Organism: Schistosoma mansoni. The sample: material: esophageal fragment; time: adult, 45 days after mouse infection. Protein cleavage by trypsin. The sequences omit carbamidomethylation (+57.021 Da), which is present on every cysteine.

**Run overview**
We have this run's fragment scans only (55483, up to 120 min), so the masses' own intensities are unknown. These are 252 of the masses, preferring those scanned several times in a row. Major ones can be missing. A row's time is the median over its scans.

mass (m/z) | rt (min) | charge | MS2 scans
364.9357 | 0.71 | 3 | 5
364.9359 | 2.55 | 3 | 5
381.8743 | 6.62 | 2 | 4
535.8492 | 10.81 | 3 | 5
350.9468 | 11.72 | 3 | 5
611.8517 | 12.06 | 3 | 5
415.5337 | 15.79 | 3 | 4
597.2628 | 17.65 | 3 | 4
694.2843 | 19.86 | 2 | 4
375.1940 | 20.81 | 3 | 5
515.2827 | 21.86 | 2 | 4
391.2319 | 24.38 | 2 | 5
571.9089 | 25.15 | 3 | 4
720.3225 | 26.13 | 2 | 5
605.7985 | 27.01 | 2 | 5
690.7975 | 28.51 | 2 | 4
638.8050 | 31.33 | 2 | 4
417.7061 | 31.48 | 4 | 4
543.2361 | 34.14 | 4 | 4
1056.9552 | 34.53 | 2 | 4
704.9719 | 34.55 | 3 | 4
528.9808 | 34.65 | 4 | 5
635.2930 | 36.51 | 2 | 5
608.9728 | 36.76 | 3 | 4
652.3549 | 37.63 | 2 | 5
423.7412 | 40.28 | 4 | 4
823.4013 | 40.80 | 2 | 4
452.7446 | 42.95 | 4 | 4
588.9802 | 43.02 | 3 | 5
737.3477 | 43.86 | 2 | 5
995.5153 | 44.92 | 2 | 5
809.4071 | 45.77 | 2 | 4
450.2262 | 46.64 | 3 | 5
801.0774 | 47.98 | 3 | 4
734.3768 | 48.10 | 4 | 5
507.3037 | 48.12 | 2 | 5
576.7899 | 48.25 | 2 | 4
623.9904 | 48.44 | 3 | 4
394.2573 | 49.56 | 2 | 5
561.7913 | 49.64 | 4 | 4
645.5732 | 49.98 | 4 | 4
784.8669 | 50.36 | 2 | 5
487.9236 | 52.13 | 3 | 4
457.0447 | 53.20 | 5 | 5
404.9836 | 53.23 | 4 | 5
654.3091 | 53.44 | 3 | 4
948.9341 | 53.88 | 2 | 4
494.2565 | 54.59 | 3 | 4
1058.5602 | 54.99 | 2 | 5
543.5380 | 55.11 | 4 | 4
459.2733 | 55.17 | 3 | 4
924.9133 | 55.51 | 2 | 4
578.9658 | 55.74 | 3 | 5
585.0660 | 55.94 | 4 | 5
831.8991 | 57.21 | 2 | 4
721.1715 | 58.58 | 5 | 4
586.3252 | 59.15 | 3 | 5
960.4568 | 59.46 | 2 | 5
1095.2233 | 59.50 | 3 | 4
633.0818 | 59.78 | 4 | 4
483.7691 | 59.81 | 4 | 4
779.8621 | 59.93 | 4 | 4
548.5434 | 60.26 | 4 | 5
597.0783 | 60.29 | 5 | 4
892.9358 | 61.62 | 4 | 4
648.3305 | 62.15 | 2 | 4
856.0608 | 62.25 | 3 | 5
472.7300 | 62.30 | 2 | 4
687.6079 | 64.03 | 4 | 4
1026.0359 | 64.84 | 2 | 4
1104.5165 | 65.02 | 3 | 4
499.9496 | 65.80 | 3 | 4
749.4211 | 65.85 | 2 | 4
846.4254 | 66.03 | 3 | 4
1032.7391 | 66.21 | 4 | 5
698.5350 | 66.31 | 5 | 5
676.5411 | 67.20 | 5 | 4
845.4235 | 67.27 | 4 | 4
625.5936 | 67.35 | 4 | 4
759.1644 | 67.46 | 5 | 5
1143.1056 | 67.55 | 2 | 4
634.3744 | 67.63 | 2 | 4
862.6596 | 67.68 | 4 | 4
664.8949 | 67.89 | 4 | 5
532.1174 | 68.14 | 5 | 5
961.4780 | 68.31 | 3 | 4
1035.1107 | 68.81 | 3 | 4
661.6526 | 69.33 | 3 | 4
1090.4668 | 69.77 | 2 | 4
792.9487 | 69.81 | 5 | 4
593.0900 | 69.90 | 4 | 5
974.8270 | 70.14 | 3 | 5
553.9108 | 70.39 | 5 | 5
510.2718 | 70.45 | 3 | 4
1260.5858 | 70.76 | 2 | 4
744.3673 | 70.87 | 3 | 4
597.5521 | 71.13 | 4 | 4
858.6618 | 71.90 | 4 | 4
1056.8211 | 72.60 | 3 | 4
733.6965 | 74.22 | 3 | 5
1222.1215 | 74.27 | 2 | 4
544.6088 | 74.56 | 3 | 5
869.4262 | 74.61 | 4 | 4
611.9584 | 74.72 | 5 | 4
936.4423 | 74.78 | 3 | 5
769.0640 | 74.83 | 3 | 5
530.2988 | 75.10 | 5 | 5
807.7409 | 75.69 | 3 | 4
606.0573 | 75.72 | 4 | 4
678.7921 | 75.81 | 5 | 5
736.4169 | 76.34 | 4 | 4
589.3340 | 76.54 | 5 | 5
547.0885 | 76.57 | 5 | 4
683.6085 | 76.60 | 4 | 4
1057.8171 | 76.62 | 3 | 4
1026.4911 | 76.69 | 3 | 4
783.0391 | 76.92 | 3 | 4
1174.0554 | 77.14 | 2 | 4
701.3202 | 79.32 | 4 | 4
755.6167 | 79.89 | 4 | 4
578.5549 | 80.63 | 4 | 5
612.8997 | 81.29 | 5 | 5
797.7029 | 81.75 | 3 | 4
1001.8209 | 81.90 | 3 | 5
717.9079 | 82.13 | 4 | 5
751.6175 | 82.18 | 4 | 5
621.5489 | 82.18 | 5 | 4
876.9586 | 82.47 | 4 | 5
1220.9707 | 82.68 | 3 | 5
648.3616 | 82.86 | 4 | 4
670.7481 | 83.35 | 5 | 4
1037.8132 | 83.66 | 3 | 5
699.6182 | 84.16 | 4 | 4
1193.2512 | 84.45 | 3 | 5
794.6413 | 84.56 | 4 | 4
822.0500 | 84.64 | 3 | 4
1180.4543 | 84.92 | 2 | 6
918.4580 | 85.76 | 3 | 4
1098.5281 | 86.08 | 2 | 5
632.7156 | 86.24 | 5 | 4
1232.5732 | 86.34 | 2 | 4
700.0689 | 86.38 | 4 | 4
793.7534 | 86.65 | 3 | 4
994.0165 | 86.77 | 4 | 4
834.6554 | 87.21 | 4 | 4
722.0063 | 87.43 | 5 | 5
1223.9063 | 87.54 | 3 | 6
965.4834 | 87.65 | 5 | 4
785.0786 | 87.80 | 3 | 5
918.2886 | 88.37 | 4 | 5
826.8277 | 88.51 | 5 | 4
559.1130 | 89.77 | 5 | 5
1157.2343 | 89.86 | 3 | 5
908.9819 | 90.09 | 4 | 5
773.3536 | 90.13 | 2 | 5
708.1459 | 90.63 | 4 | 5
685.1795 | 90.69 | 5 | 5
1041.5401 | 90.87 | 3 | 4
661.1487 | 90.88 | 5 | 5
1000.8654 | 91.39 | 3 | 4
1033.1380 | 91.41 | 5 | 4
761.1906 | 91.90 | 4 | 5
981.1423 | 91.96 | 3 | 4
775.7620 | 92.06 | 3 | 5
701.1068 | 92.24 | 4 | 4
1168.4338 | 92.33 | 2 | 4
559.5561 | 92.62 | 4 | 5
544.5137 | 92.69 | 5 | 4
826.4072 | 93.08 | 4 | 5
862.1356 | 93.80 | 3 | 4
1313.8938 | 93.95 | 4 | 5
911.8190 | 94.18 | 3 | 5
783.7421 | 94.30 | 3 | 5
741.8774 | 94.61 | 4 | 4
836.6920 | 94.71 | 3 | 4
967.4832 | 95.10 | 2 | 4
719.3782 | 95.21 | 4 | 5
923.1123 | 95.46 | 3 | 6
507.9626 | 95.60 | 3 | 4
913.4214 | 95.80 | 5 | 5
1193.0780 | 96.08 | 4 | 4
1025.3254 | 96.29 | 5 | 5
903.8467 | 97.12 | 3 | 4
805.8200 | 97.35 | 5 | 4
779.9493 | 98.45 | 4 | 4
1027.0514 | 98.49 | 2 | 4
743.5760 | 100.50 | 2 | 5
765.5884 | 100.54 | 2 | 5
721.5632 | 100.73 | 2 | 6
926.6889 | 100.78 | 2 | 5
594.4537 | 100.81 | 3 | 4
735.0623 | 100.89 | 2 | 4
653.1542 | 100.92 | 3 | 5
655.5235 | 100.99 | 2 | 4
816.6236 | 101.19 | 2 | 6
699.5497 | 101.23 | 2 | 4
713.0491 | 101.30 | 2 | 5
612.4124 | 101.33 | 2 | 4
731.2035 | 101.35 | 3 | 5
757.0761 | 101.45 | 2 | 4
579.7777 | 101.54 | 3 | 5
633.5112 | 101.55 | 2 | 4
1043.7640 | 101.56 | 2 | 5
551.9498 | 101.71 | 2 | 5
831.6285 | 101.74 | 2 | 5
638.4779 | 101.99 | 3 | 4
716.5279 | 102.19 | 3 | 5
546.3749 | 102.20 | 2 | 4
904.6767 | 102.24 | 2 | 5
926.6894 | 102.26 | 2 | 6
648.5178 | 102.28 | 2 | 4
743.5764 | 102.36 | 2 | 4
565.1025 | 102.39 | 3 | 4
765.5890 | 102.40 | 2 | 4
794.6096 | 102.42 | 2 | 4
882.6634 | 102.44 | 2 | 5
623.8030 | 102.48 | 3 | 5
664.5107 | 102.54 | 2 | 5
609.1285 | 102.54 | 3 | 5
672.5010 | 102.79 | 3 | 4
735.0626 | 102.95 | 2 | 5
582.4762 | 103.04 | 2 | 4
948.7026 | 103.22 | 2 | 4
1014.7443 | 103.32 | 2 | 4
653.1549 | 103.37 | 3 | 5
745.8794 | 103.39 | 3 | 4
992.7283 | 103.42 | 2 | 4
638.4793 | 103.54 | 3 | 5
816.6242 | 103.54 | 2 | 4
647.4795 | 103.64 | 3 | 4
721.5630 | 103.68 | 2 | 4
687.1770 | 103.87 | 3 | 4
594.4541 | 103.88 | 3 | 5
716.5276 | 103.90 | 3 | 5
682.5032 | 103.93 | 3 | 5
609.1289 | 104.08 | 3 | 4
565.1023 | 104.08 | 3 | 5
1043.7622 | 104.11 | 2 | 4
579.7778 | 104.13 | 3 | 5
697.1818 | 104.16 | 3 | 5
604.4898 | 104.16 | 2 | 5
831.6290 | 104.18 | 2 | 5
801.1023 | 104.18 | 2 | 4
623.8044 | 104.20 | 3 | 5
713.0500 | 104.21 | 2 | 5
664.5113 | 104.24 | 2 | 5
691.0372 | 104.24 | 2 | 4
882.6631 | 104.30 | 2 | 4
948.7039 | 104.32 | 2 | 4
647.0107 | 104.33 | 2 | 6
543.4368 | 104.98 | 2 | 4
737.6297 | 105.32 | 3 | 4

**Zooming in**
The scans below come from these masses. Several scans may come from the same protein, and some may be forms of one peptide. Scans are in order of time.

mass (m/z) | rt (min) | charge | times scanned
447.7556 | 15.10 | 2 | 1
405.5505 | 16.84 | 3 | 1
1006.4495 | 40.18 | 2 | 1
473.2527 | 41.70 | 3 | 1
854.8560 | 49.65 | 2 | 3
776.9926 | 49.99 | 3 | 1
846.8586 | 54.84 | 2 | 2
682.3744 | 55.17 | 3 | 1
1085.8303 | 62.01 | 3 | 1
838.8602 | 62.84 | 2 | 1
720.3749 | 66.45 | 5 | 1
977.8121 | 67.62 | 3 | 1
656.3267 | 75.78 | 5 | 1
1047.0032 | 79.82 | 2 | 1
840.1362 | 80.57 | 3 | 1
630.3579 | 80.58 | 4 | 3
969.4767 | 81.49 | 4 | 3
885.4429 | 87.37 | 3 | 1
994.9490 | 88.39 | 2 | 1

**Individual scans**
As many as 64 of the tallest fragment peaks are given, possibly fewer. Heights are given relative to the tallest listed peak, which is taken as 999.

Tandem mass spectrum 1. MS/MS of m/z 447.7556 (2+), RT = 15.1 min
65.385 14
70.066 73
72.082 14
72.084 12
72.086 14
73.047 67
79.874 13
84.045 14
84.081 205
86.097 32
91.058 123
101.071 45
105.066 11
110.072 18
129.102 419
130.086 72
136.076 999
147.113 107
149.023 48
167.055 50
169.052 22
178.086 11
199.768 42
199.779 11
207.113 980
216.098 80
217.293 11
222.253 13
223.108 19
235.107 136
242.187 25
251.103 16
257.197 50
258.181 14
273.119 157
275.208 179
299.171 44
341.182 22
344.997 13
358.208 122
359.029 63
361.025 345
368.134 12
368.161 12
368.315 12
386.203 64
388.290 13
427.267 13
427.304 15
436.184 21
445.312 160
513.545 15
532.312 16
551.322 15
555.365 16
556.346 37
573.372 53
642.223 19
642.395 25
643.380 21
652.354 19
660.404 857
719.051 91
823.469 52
Hits:
#1 AYSQGIKK (confidence 99%)
Assigned peaks:
- Imm-Q-17, 84.045
- Imm-K-17, 84.081
- Imm-L/I, 86.097
- Imm-Q, 101.071
- y1-18, 129.102
- y1-17, 130.086
- Imm-Y, 136.076
- y1, 147.113
- a2, 207.113
- internal SQ, 216.098
- internal YS-28, 223.108
- b2, 235.107
- internal IK, 242.187
- internal YS, 251.103
- y2-18, 257.197
- y2-17, 258.181
- internal SQG, 273.119
- y2, 275.208
- internal QGI, 299.171
- internal SQGI, 386.203
- y3, 388.290
- internal QGIK, 427.267
- y4-18, 427.304
- internal YSQG, 436.184
- y4, 445.312
- y5-17, 556.346
- y5, 573.372
- y6-18, 642.395
- y6-17, 643.380
- y6, 660.404
- y7, 823.469

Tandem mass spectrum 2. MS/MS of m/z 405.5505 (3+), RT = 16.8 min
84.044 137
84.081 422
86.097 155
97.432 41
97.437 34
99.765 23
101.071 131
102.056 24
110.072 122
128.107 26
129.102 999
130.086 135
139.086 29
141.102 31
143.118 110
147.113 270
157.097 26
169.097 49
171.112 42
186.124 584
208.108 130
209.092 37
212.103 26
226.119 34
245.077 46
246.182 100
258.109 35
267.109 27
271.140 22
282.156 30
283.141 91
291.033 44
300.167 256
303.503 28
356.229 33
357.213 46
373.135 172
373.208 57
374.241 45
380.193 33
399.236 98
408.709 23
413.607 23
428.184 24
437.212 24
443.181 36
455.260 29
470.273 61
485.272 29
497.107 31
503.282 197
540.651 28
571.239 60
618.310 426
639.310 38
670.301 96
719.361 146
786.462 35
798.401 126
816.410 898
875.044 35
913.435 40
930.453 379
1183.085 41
Hits:
#1 VGKNPTDEQVK (confidence 99%)
Assigned peaks:
- Imm-E-18, 84.044
- Imm-K-17, 84.081
- Imm-Q, 101.071
- Imm-E, 102.056
- a2, 129.102
- y1-17, 130.086
- b2-18, 139.086
- y1, 147.113
- b2, 157.097
- internal GK, 186.124
- internal NP, 212.103
- internal DE, 245.077
- y2, 246.182
- internal EQ, 258.109
- internal GKN, 300.167
- y3-18, 356.229
- y3-17, 357.213
- internal DEQ, 373.135
- y3, 374.241
- b4, 399.236
- y7^2, 408.709
- internal PTDE, 443.181
- y4-18, 485.272
- y4, 503.282
- internal PTDEQ, 571.239
- y5, 618.310
- internal PTDEQV, 670.301
- y6, 719.361
- y7-18, 798.401
- y7, 816.410
- y8-17, 913.435
- y8, 930.453

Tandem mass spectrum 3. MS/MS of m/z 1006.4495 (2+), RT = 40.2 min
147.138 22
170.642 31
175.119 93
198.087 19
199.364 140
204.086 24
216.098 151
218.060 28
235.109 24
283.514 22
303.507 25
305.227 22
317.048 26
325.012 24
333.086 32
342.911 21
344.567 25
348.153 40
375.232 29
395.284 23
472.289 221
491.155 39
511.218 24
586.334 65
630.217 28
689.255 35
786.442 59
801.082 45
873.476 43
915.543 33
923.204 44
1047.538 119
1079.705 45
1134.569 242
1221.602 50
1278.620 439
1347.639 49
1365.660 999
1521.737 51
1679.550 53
Hits:
#1 NTDCGVSGSSSSSSLNPLSR (confidence 99%)
Assigned peaks:
- y1, 175.119
- b2-18, 198.087
- b2, 216.098
- internal CG, 218.060
- internal DCG, 333.086
- y3, 375.232
- y4, 472.289
- b4, 491.155
- y5, 586.334
- b6-17, 630.217
- y7, 786.442
- y8, 873.476
- y10, 1047.538
- y11, 1134.569
- y12, 1221.602
- y13, 1278.620
- y14-18, 1347.639
- y14, 1365.660
- y16, 1521.737

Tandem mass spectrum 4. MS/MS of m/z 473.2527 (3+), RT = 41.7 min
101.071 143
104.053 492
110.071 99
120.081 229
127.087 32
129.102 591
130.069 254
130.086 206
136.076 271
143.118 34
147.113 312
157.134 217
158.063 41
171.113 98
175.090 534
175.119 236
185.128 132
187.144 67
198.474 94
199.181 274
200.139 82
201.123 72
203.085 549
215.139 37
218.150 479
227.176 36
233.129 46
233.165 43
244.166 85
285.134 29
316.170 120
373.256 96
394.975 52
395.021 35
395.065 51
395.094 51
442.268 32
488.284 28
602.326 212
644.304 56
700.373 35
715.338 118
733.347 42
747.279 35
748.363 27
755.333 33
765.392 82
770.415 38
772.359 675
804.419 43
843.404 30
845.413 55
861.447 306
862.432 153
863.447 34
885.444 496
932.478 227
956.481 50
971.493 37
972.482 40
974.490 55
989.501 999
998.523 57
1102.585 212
Hits:
#1 MAILGAGSLRDDAK (confidence 99%)
Assigned peaks:
- Imm-M, 104.053
- y1-18, 129.102
- y1-17, 130.086
- internal LG-28, 143.118
- y1, 147.113
- internal AI-28, 157.134
- internal LG, 171.113
- a2, 175.090
- internal AI, 185.128
- internal IL-28, 199.181
- y2-17, 201.123
- b2, 203.085
- y2, 218.150
- internal IL, 227.176
- b3, 316.170
- y7, 804.419
- y8, 861.447
- y9, 932.478
- y10-18, 971.493
- y10-17, 972.482
- y10, 989.501
- y11, 1102.585
Further peaks fit a co-eluting peptide: AKELLPYNDVVR (3+, m/z 472.93): y1 175.119, b2 200.139, y3 373.256, b4 442.268, y4 488.284, y5 602.326, y6 765.392

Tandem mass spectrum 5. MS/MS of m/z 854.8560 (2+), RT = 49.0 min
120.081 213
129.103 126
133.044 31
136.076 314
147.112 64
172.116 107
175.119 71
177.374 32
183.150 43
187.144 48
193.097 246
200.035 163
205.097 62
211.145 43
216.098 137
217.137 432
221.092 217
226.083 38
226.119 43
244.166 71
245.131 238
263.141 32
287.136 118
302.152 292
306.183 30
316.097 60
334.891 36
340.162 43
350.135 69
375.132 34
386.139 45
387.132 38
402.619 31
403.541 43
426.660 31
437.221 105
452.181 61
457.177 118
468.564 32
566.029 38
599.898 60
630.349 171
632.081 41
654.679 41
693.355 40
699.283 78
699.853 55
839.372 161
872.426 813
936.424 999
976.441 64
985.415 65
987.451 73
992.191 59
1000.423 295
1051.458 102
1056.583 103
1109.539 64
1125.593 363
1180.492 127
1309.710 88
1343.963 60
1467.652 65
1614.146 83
Hits:
#1 MLGYEDPGFTEM[+15.9949]M[+15.9949]R (confidence 90%)
Assigned peaks:
- Imm-F, 120.081
- Imm-Y, 136.076
- y1, 175.119
- a2, 217.137
- b2, 245.131
- b3, 302.152
- internal GYE, 350.135
- y7^2, 452.181
- y5, 699.283
- y7-64, 839.372
- y8-64, 936.424
- y8, 1000.423
- y10-64, 1180.492

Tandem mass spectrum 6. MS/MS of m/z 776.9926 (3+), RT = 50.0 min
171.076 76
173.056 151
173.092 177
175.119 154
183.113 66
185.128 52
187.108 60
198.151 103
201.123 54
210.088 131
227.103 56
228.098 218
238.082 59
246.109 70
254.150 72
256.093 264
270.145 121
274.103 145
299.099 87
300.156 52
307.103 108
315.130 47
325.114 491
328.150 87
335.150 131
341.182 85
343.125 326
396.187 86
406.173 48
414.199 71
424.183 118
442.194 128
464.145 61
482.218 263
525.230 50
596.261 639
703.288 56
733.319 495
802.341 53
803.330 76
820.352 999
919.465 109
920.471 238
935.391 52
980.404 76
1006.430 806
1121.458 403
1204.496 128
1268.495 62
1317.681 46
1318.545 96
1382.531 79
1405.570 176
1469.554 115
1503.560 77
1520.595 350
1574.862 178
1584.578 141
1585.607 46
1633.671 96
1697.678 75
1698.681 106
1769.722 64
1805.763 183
Hits:
#1 DGTSVTAIDSNM[+15.9949]DWSHNFCR (confidence 99%)
Assigned peaks:
- b2, 173.056
- internal TA, 173.092
- y1, 175.119
- internal VT-18, 183.113
- internal AI, 185.128
- internal SV, 187.108
- internal VT, 201.123
- a3, 246.109
- b3-18, 256.093
- b3, 274.103
- internal AID, 300.156
- y2, 335.150
- b4-18, 343.125
- b5-18, 442.194
- internal DSNM[+15.9949], 464.145
- y3, 482.218
- y4, 596.261
- y5, 733.319
- y6-18, 802.341
- y6-17, 803.330
- y6, 820.352
- y15^2, 935.391
- y7, 1006.430
- y8, 1121.458
- y9-64, 1204.496
- y9, 1268.495
- y10-64, 1318.545
- y10, 1382.531
- y11-64, 1405.570
- y12-64, 1520.595
- y13-64, 1633.671
- y13, 1697.678
- y13 13C, 1698.681
- y15-64, 1805.763

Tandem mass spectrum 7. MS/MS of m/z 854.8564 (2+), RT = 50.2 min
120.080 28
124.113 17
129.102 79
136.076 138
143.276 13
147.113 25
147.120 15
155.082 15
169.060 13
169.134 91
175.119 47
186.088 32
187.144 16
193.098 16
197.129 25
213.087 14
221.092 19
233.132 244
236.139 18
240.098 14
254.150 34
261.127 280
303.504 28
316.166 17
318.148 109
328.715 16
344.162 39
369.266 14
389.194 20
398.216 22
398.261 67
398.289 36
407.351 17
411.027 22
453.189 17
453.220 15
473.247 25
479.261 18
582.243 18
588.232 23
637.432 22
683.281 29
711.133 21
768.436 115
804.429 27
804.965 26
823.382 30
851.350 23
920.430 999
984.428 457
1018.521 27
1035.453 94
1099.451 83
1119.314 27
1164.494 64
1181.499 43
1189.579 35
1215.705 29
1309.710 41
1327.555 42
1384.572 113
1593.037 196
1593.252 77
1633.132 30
Hits:
#1 M[+15.9949]LGYEDPGFTEMM[+15.9949]R (confidence 50%)
#2 M[+15.9949]LGYEDPGFTEM[+15.9949]MR (confidence 50%)
Assigned peaks under the best match:
- Imm-F, 120.080
- Imm-Y, 136.076
- y1, 175.119
- b2-64, 197.129
- a2, 233.132
- b3-64, 254.150
- b2, 261.127
- b3, 318.148
- y3-64, 389.194
- y3, 453.189
- y4, 582.243
- y5, 683.281
- y7-64, 823.382
- y8-64, 920.430
- y8, 984.428
- y9-64, 1035.453
- y9, 1099.451
- y10-64, 1164.494
- y11-64, 1327.555

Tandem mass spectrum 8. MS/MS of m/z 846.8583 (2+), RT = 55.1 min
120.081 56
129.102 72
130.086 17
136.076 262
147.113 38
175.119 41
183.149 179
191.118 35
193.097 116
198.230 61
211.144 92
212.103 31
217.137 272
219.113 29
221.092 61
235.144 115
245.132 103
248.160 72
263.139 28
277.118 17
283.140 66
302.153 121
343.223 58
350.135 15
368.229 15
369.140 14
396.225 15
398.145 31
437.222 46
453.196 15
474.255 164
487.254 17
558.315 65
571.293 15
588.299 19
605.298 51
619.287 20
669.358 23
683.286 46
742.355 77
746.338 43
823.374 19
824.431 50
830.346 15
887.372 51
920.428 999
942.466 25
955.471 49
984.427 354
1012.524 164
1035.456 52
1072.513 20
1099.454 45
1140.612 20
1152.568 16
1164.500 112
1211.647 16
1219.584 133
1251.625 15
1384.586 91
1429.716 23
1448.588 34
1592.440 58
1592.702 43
Compared with scan 5, the neutral mass is about 16.00 Da lighter. Shared peaks include scan 5's b2, b3 and y1. Shifted by that mass: scan 5's y5 to 683.286, y8 to 984.427.
Hits:
#1 MLGYEDPGFTEM[+15.9949]MR (confidence 55%)
#2 MLGYEDPGFTEMM[+15.9949]R (confidence 45%)
Assigned peaks under the best match:
- Imm-F, 120.081
- Imm-Y, 136.076
- y1, 175.119
- a2, 217.137
- b2, 245.132
- b3, 302.153
- internal GYE, 350.135
- y3, 453.196
- y5-64, 619.287
- y5, 683.286
- y7-64, 823.374
- y6, 830.346
- y7, 887.372
- y8-64, 920.428
- y8, 984.427
- y9-64, 1035.456
- y9, 1099.454
- y10-64, 1164.500
- y12-64, 1384.586
- y12, 1448.588

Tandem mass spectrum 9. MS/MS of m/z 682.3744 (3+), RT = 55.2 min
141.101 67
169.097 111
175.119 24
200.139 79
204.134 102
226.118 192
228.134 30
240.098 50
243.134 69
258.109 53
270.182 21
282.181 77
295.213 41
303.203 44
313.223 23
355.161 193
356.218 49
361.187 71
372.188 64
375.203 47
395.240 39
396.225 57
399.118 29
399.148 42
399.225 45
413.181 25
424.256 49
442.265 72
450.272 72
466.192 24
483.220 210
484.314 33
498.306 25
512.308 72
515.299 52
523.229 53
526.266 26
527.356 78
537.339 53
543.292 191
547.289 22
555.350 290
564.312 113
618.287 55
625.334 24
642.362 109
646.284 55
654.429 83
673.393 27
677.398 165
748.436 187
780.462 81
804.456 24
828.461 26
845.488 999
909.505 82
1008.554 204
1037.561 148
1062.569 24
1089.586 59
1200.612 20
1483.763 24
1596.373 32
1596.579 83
Hits:
#1 AKIEIPQEQYPAINFVGK (confidence 99%)
Assigned peaks:
- internal PA-28, 141.101
- internal PA, 169.097
- b2, 200.139
- y2, 204.134
- internal PQ, 226.118
- internal IN, 228.134
- internal QE-18, 240.098
- internal IE, 243.134
- internal QE, 258.109
- internal PAI, 282.181
- b3-18, 295.213
- y3, 303.203
- b3, 313.223
- internal PQE, 355.161
- internal IEI, 356.218
- internal NFV, 361.187
- internal INF, 375.203
- internal PAIN, 396.225
- b4-18, 424.256
- b4, 442.265
- y4, 450.272
- internal PQEQ, 483.220
- internal KIEI, 484.314
- a5, 527.356
- b5-18, 537.339
- internal PAINF, 543.292
- y5-17, 547.289
- b5, 555.350
- y5, 564.312
- internal PAINFV, 642.362
- internal PQEQY, 646.284
- y6, 677.398
- y7, 748.436
- b7, 780.462
- y8-17, 828.461
- y8, 845.488
- b8, 909.505
- y9, 1008.554
- b9, 1037.561

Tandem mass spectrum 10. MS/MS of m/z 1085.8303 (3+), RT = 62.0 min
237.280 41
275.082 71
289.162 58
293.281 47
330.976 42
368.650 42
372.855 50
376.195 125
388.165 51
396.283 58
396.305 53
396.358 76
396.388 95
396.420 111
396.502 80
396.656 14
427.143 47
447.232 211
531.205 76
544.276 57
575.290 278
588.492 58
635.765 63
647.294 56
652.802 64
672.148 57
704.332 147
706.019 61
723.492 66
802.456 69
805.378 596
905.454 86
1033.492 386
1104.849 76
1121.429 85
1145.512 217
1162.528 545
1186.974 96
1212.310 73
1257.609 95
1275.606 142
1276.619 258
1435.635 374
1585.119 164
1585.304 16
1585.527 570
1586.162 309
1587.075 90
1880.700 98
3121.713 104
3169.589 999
Hits:
#1 GTDSSTVQNTELVTCNLCLEEVTEQASNR (confidence 90%)
Assigned peaks:
- internal CN, 275.082
- y2, 289.162
- y3, 376.195
- internal CNL, 388.165
- y4, 447.232
- b6-18, 531.205
- y5, 575.290
- y6, 704.332
- y7, 805.378
- y9, 1033.492
- y10-17, 1145.512
- y10, 1162.528
- y11-18, 1257.609
- y11, 1275.606
- y12, 1435.635

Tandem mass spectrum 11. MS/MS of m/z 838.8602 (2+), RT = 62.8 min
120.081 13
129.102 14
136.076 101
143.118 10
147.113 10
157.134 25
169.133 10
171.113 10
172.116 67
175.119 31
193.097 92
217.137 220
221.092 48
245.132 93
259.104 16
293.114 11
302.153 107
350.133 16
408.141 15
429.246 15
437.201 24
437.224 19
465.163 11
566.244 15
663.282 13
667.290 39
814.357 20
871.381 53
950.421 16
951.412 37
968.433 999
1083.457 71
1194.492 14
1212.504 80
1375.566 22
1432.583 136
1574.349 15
Compared with scan 5, this peptide measures about 31.99 Da lighter. Recurring here: that scan's b2, b3 and y1. Moved by the same mass: scan 5's y5 to 667.290, y8 to 968.433.
Hits:
#1 MLGYEDPGFTEMMR (confidence 99%)
Assigned peaks:
- Imm-F, 120.081
- Imm-Y, 136.076
- internal LG-28, 143.118
- internal LG, 171.113
- y1, 175.119
- internal GY-28, 193.097
- a2, 217.137
- internal GY, 221.092
- b2, 245.132
- internal YE, 293.114
- b3, 302.153
- internal GYE, 350.133
- internal YED, 408.141
- y3, 437.201
- internal GYED, 465.163
- y4, 566.244
- internal PGFTEM, 663.282
- y5, 667.290
- y6, 814.357
- y7, 871.381
- y8-18, 950.421
- y8-17, 951.412
- y8, 968.433
- y9, 1083.457
- y10-18, 1194.492
- y10, 1212.504
- y11, 1375.566
- y12, 1432.583

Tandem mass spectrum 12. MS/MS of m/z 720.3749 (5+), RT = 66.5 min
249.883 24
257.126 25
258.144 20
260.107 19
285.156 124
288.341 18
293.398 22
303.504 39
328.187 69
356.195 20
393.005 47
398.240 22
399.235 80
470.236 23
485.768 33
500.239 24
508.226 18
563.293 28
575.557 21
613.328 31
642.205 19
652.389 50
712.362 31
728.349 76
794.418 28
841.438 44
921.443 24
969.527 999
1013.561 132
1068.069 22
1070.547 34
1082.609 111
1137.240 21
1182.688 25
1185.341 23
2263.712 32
Hits:
#1 VGKNPTDEQVKQYVMDTLNAGQVIPGYGHAVLR (confidence 60%)
#2 other (confidence 40%)
Assigned peaks:
- internal AGQ, 257.126
- internal GQV, 285.156
- internal LNAG, 356.195
- internal GQVI, 398.240
- b4, 399.235
- y6, 652.389
- b7, 712.362
- y9, 969.527
- y10, 1082.609

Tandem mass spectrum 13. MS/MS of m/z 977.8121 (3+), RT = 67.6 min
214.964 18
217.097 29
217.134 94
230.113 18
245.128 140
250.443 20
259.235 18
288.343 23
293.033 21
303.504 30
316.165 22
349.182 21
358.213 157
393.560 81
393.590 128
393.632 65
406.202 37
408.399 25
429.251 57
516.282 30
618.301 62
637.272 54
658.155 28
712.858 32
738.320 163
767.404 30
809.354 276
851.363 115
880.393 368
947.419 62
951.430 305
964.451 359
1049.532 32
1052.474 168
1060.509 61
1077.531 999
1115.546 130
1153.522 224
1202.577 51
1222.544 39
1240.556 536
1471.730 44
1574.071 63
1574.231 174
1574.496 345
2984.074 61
Hits:
#1 IHNEDNQLIPFLASVSTTAAATCAGSSR (confidence 90%)
Assigned peaks:
- y2-17, 245.128
- y3, 349.182
- internal IPF, 358.213
- y4, 406.202
- internal PFLA, 429.251
- internal PFLAS, 516.282
- y6, 637.272
- y7, 738.320
- y8, 809.354
- b7, 851.363
- y9, 880.393
- b8-17, 947.419
- y10, 951.430
- b8, 964.451
- a9, 1049.532
- y11, 1052.474
- b9-17, 1060.509
- b9, 1077.531
- y12, 1153.522
- y13-18, 1222.544
- y13, 1240.556

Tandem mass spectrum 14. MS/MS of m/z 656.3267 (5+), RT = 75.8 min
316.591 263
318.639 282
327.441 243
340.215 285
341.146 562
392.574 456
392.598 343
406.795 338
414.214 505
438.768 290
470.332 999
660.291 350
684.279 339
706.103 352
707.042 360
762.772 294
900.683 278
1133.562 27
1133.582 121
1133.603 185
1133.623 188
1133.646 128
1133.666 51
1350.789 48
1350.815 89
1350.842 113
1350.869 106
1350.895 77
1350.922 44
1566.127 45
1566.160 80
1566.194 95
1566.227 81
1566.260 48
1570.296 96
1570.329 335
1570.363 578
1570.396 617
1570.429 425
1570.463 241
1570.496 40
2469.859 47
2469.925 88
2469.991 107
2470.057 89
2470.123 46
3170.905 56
Hits:
#1 YLHFPDHFFDILCPDQVYNEEKPILK (confidence 60%)
#2 other (confidence 40%)
Assigned peaks:
- b3, 414.214
- y4, 470.332
- b10^2, 660.291
- y9, 1133.623
- b25^2, 1566.260

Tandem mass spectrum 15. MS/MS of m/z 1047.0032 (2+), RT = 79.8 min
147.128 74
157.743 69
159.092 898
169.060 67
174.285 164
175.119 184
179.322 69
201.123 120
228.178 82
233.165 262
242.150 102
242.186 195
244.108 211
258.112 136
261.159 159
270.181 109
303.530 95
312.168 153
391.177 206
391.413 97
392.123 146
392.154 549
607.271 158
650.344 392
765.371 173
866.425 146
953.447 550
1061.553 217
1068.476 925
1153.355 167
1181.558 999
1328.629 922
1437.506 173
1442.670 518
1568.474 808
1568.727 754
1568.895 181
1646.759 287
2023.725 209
Hits:
#1 IFWGFNFIDSTDSSSITR (confidence 99%)
Assigned peaks:
- Imm-W, 159.092
- y1, 175.119
- internal SI, 201.123
- a2, 233.165
- internal WG, 244.108
- b2, 261.159
- internal FWG, 391.177
- y6, 650.344
- b6, 765.371
- y8, 866.425
- y9, 953.447
- y10, 1068.476
- y11, 1181.558
- b11, 1328.629
- y13, 1442.670
- y15, 1646.759

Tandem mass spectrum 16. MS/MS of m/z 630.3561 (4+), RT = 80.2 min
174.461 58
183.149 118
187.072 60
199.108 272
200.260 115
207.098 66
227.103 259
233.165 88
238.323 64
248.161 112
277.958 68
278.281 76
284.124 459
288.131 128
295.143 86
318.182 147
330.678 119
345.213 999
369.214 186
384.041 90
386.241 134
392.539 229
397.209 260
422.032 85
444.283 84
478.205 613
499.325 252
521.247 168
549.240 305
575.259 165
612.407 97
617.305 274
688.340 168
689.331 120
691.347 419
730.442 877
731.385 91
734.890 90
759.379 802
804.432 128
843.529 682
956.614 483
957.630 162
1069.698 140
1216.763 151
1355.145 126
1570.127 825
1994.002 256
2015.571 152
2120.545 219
Hits:
#1 APGGHEPLPEGIFFLLLTGKVPTK (confidence 90%)
Assigned peaks:
- y2, 248.161
- internal PEG, 284.124
- internal GIF, 318.182
- y3, 345.213
- internal TGKV, 386.241
- internal LPEG, 397.209
- y4, 444.283
- internal PGGHE, 478.205
- a6, 521.247
- b6, 549.240
- internal PGGHEP, 575.259
- internal PEGIFF, 691.347
- y7, 730.442
- a8, 731.385
- b8, 759.379
- y8, 843.529
- y9, 956.614
- y10, 1069.698
- y11, 1216.763

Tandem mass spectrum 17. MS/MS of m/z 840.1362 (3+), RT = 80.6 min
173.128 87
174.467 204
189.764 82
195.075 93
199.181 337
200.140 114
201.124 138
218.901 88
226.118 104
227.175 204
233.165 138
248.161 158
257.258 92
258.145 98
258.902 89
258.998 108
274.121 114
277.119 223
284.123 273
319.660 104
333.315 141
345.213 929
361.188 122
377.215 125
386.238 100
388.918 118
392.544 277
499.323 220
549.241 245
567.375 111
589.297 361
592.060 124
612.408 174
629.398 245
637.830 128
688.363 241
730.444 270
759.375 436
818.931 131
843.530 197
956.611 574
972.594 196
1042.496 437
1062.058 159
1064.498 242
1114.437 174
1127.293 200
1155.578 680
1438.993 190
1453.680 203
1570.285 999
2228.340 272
Same neutral mass as scan 16, in a different charge state and at about the same time. Shared peaks include scan 16's b6, b8, y2, y3, y7, y8 and y9.
Hits:
#1 APGGHEPLPEGIFFLLLTGKVPTK (confidence 90%)
Assigned peaks:
- b3, 226.118
- y2, 248.161
- internal PEG, 284.123
- y3, 345.213
- internal TGKV, 386.238
- b6, 549.241
- y6, 629.398
- y7, 730.444
- b8, 759.375
- y8, 843.530
- y9, 956.611
- b11, 1042.496
- b12, 1155.578
Further peaks fit a co-eluting peptide: IIFELFNDVPDTTR (2+, m/z 840.44): b2 227.175, y3 377.215, y5 589.297, y6 688.363, y9 1064.498

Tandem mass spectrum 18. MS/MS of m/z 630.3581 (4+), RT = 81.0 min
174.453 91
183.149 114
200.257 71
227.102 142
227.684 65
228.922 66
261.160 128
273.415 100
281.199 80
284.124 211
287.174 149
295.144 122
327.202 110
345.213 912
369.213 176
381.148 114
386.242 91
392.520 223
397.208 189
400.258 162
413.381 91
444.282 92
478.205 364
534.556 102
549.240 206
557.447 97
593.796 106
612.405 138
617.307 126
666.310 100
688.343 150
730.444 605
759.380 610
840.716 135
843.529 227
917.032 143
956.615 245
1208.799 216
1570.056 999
Same precursor as scan 16. Shared peaks include that scan's b6, b8, y3, y4, y7, y8 and y9.
Hits:
#1 APGGHEPLPEGIFFLLLTGKVPTK (confidence 90%)
Assigned peaks:
- internal PEG, 284.124
- internal TGK, 287.174
- y3-18, 327.202
- y3, 345.213
- internal GGHE, 381.148
- internal TGKV, 386.242
- internal LPEG, 397.208
- internal LTGK, 400.258
- y4, 444.282
- internal PGGHE, 478.205
- b6, 549.240
- y7, 730.444
- b8, 759.380
- y8, 843.529
- y9, 956.615

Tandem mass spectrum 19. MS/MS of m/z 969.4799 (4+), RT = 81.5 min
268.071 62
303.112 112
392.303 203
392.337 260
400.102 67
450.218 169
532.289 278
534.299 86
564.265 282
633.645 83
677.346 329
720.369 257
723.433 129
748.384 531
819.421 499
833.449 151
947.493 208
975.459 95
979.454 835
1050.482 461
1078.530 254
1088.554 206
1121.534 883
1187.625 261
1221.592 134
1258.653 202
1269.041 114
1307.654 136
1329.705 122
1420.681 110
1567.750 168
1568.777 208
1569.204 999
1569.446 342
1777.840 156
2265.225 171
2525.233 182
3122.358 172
Hits:
#1 ADLPSHVLNMLDNFPPSLHPMSQLVAACAALNSESK (confidence 90%)
Assigned peaks:
- internal AAC, 303.112
- y4, 450.218
- internal PPSLH, 532.289
- internal PSHVL, 534.299
- y5, 564.265
- y6, 677.346
- b7, 720.369
- y7, 748.384
- y8, 819.421
- b8, 833.449
- b9, 947.493
- y9, 979.454
- y10, 1050.482
- b10, 1078.530
- y11, 1121.534
- b13, 1420.681
- b14, 1567.750
- b23-17, 2525.233

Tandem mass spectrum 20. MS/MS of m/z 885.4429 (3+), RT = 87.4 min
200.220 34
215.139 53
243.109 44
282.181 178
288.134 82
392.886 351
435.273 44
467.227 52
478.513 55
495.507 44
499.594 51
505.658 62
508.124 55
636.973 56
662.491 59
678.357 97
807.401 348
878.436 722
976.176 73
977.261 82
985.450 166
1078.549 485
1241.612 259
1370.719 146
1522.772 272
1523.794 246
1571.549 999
Hits:
#1 ELQNLDSNAFPALYSLAENELFR (confidence 90%)
Assigned peaks:
- a2, 215.139
- internal QN, 243.109
- internal PAL, 282.181
- y3, 435.273
- b4-18, 467.227
- y5, 678.357
- y6, 807.401
- y7, 878.436
- b9, 985.450
- y9, 1078.549
- y10, 1241.612
- y13, 1522.772

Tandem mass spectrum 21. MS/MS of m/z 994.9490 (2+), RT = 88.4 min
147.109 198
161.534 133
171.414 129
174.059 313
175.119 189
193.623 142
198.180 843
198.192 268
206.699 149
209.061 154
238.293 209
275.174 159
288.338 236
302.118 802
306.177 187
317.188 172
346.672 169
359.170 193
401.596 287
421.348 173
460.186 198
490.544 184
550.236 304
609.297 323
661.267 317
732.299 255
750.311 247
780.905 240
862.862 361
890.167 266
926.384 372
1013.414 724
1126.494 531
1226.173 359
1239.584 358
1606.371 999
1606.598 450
Hits:
#1 [+42.0106]-MQFTEALLSSDDASFER (confidence 99%)
Assigned peaks:
- b1, 174.059
- y1, 175.119
- b2, 302.118
- b4, 550.236
- y5, 609.297
- b5-18, 661.267
- b6-18, 732.299
- b6, 750.311
- y8, 926.384
- y9, 1013.414
- y10, 1126.494
- y11, 1239.584

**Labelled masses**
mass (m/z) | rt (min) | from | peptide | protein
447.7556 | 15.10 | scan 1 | AYSQGIKK | Citrate synthase (A0A3Q0KVH9)
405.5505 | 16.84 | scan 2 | VGKNPTDEQVK | Citrate synthase (A0A3Q0KVH9)
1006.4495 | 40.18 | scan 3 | NTDCGVSGSSSSSSLNPLSR | E3 ubiquitin-protein ligase (A0A5K4FDD6)
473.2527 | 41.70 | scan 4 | MAILGAGSLRDDAK | Gap associated protein-related (G4VQQ6)
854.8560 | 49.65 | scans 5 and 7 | MLGYEDPGFTEM[+15.9949]M[+15.9949]R | Citrate synthase (A0A3Q0KVH9)
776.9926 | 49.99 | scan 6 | DGTSVTAIDSNM[+15.9949]DWSHNFCR | Citrate synthase (A0A3Q0KVH9)
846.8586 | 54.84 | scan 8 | MLGYEDPGFTEM[+15.9949]MR (site uncertain) | Citrate synthase (A0A3Q0KVH9)
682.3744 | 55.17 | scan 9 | AKIEIPQEQYPAINFVGK | Gap associated protein-related (G4VQQ6)
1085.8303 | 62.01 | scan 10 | GTDSSTVQNTELVTCNLCLEEVTEQASNR | E3 ubiquitin-protein ligase (A0A5K4FDD6)
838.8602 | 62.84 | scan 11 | MLGYEDPGFTEMMR | Citrate synthase (A0A3Q0KVH9)
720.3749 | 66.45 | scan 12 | VGKNPTDEQVKQYVMDTLNAGQVIPGYGHAVLR (uncertain) | Citrate synthase (A0A3Q0KVH9), if the peptide is right
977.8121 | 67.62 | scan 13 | IHNEDNQLIPFLASVSTTAAATCAGSSR | E3 ubiquitin-protein ligase (A0A5K4FDD6)
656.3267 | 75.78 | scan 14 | YLHFPDHFFDILCPDQVYNEEKPILK (uncertain) | Inositol polyphosphate 1-phosphatase (A0A3Q0KCT6), if the peptide is right
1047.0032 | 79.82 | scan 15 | IFWGFNFIDSTDSSSITR | Inositol polyphosphate 1-phosphatase (A0A3Q0KCT6)
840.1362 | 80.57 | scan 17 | APGGHEPLPEGIFFLLLTGKVPTK | Citrate synthase (A0A3Q0KVH9)
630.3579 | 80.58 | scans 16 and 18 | APGGHEPLPEGIFFLLLTGKVPTK | Citrate synthase (A0A3Q0KVH9)
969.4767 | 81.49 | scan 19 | ADLPSHVLNMLDNFPPSLHPMSQLVAACAALNSESK | Citrate synthase (A0A3Q0KVH9)
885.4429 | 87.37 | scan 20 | ELQNLDSNAFPALYSLAENELFR | Gap associated protein-related (G4VQQ6)
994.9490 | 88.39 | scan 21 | [+42.0106]-MQFTEALLSSDDASFER | E3 ubiquitin-protein ligase (A0A5K4FDD6)

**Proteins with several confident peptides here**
- Scans 1, 2, 5, 6, 7, 8, 11, 16, 17, 18 and 19: 6 peptides of Citrate synthase (A0A3Q0KVH9). These scans cover residues 109-132, 146-181, 185-192, 224-257 and 320-330 of its 470 residues. Scan 12 may belong here too.
- Scans 3, 10, 13 and 21: 4 peptides of E3 ubiquitin-protein ligase (A0A5K4FDD6). These scans cover residues 1-17, 1540-1568, 1632-1659 and 2006-2025 of its 2978 residues.
- Scans 4, 9 and 20: 3 peptides of Gap associated protein-related (G4VQQ6). These scans cover residues 20-42, 63-80 and 100-113 of its 313 residues.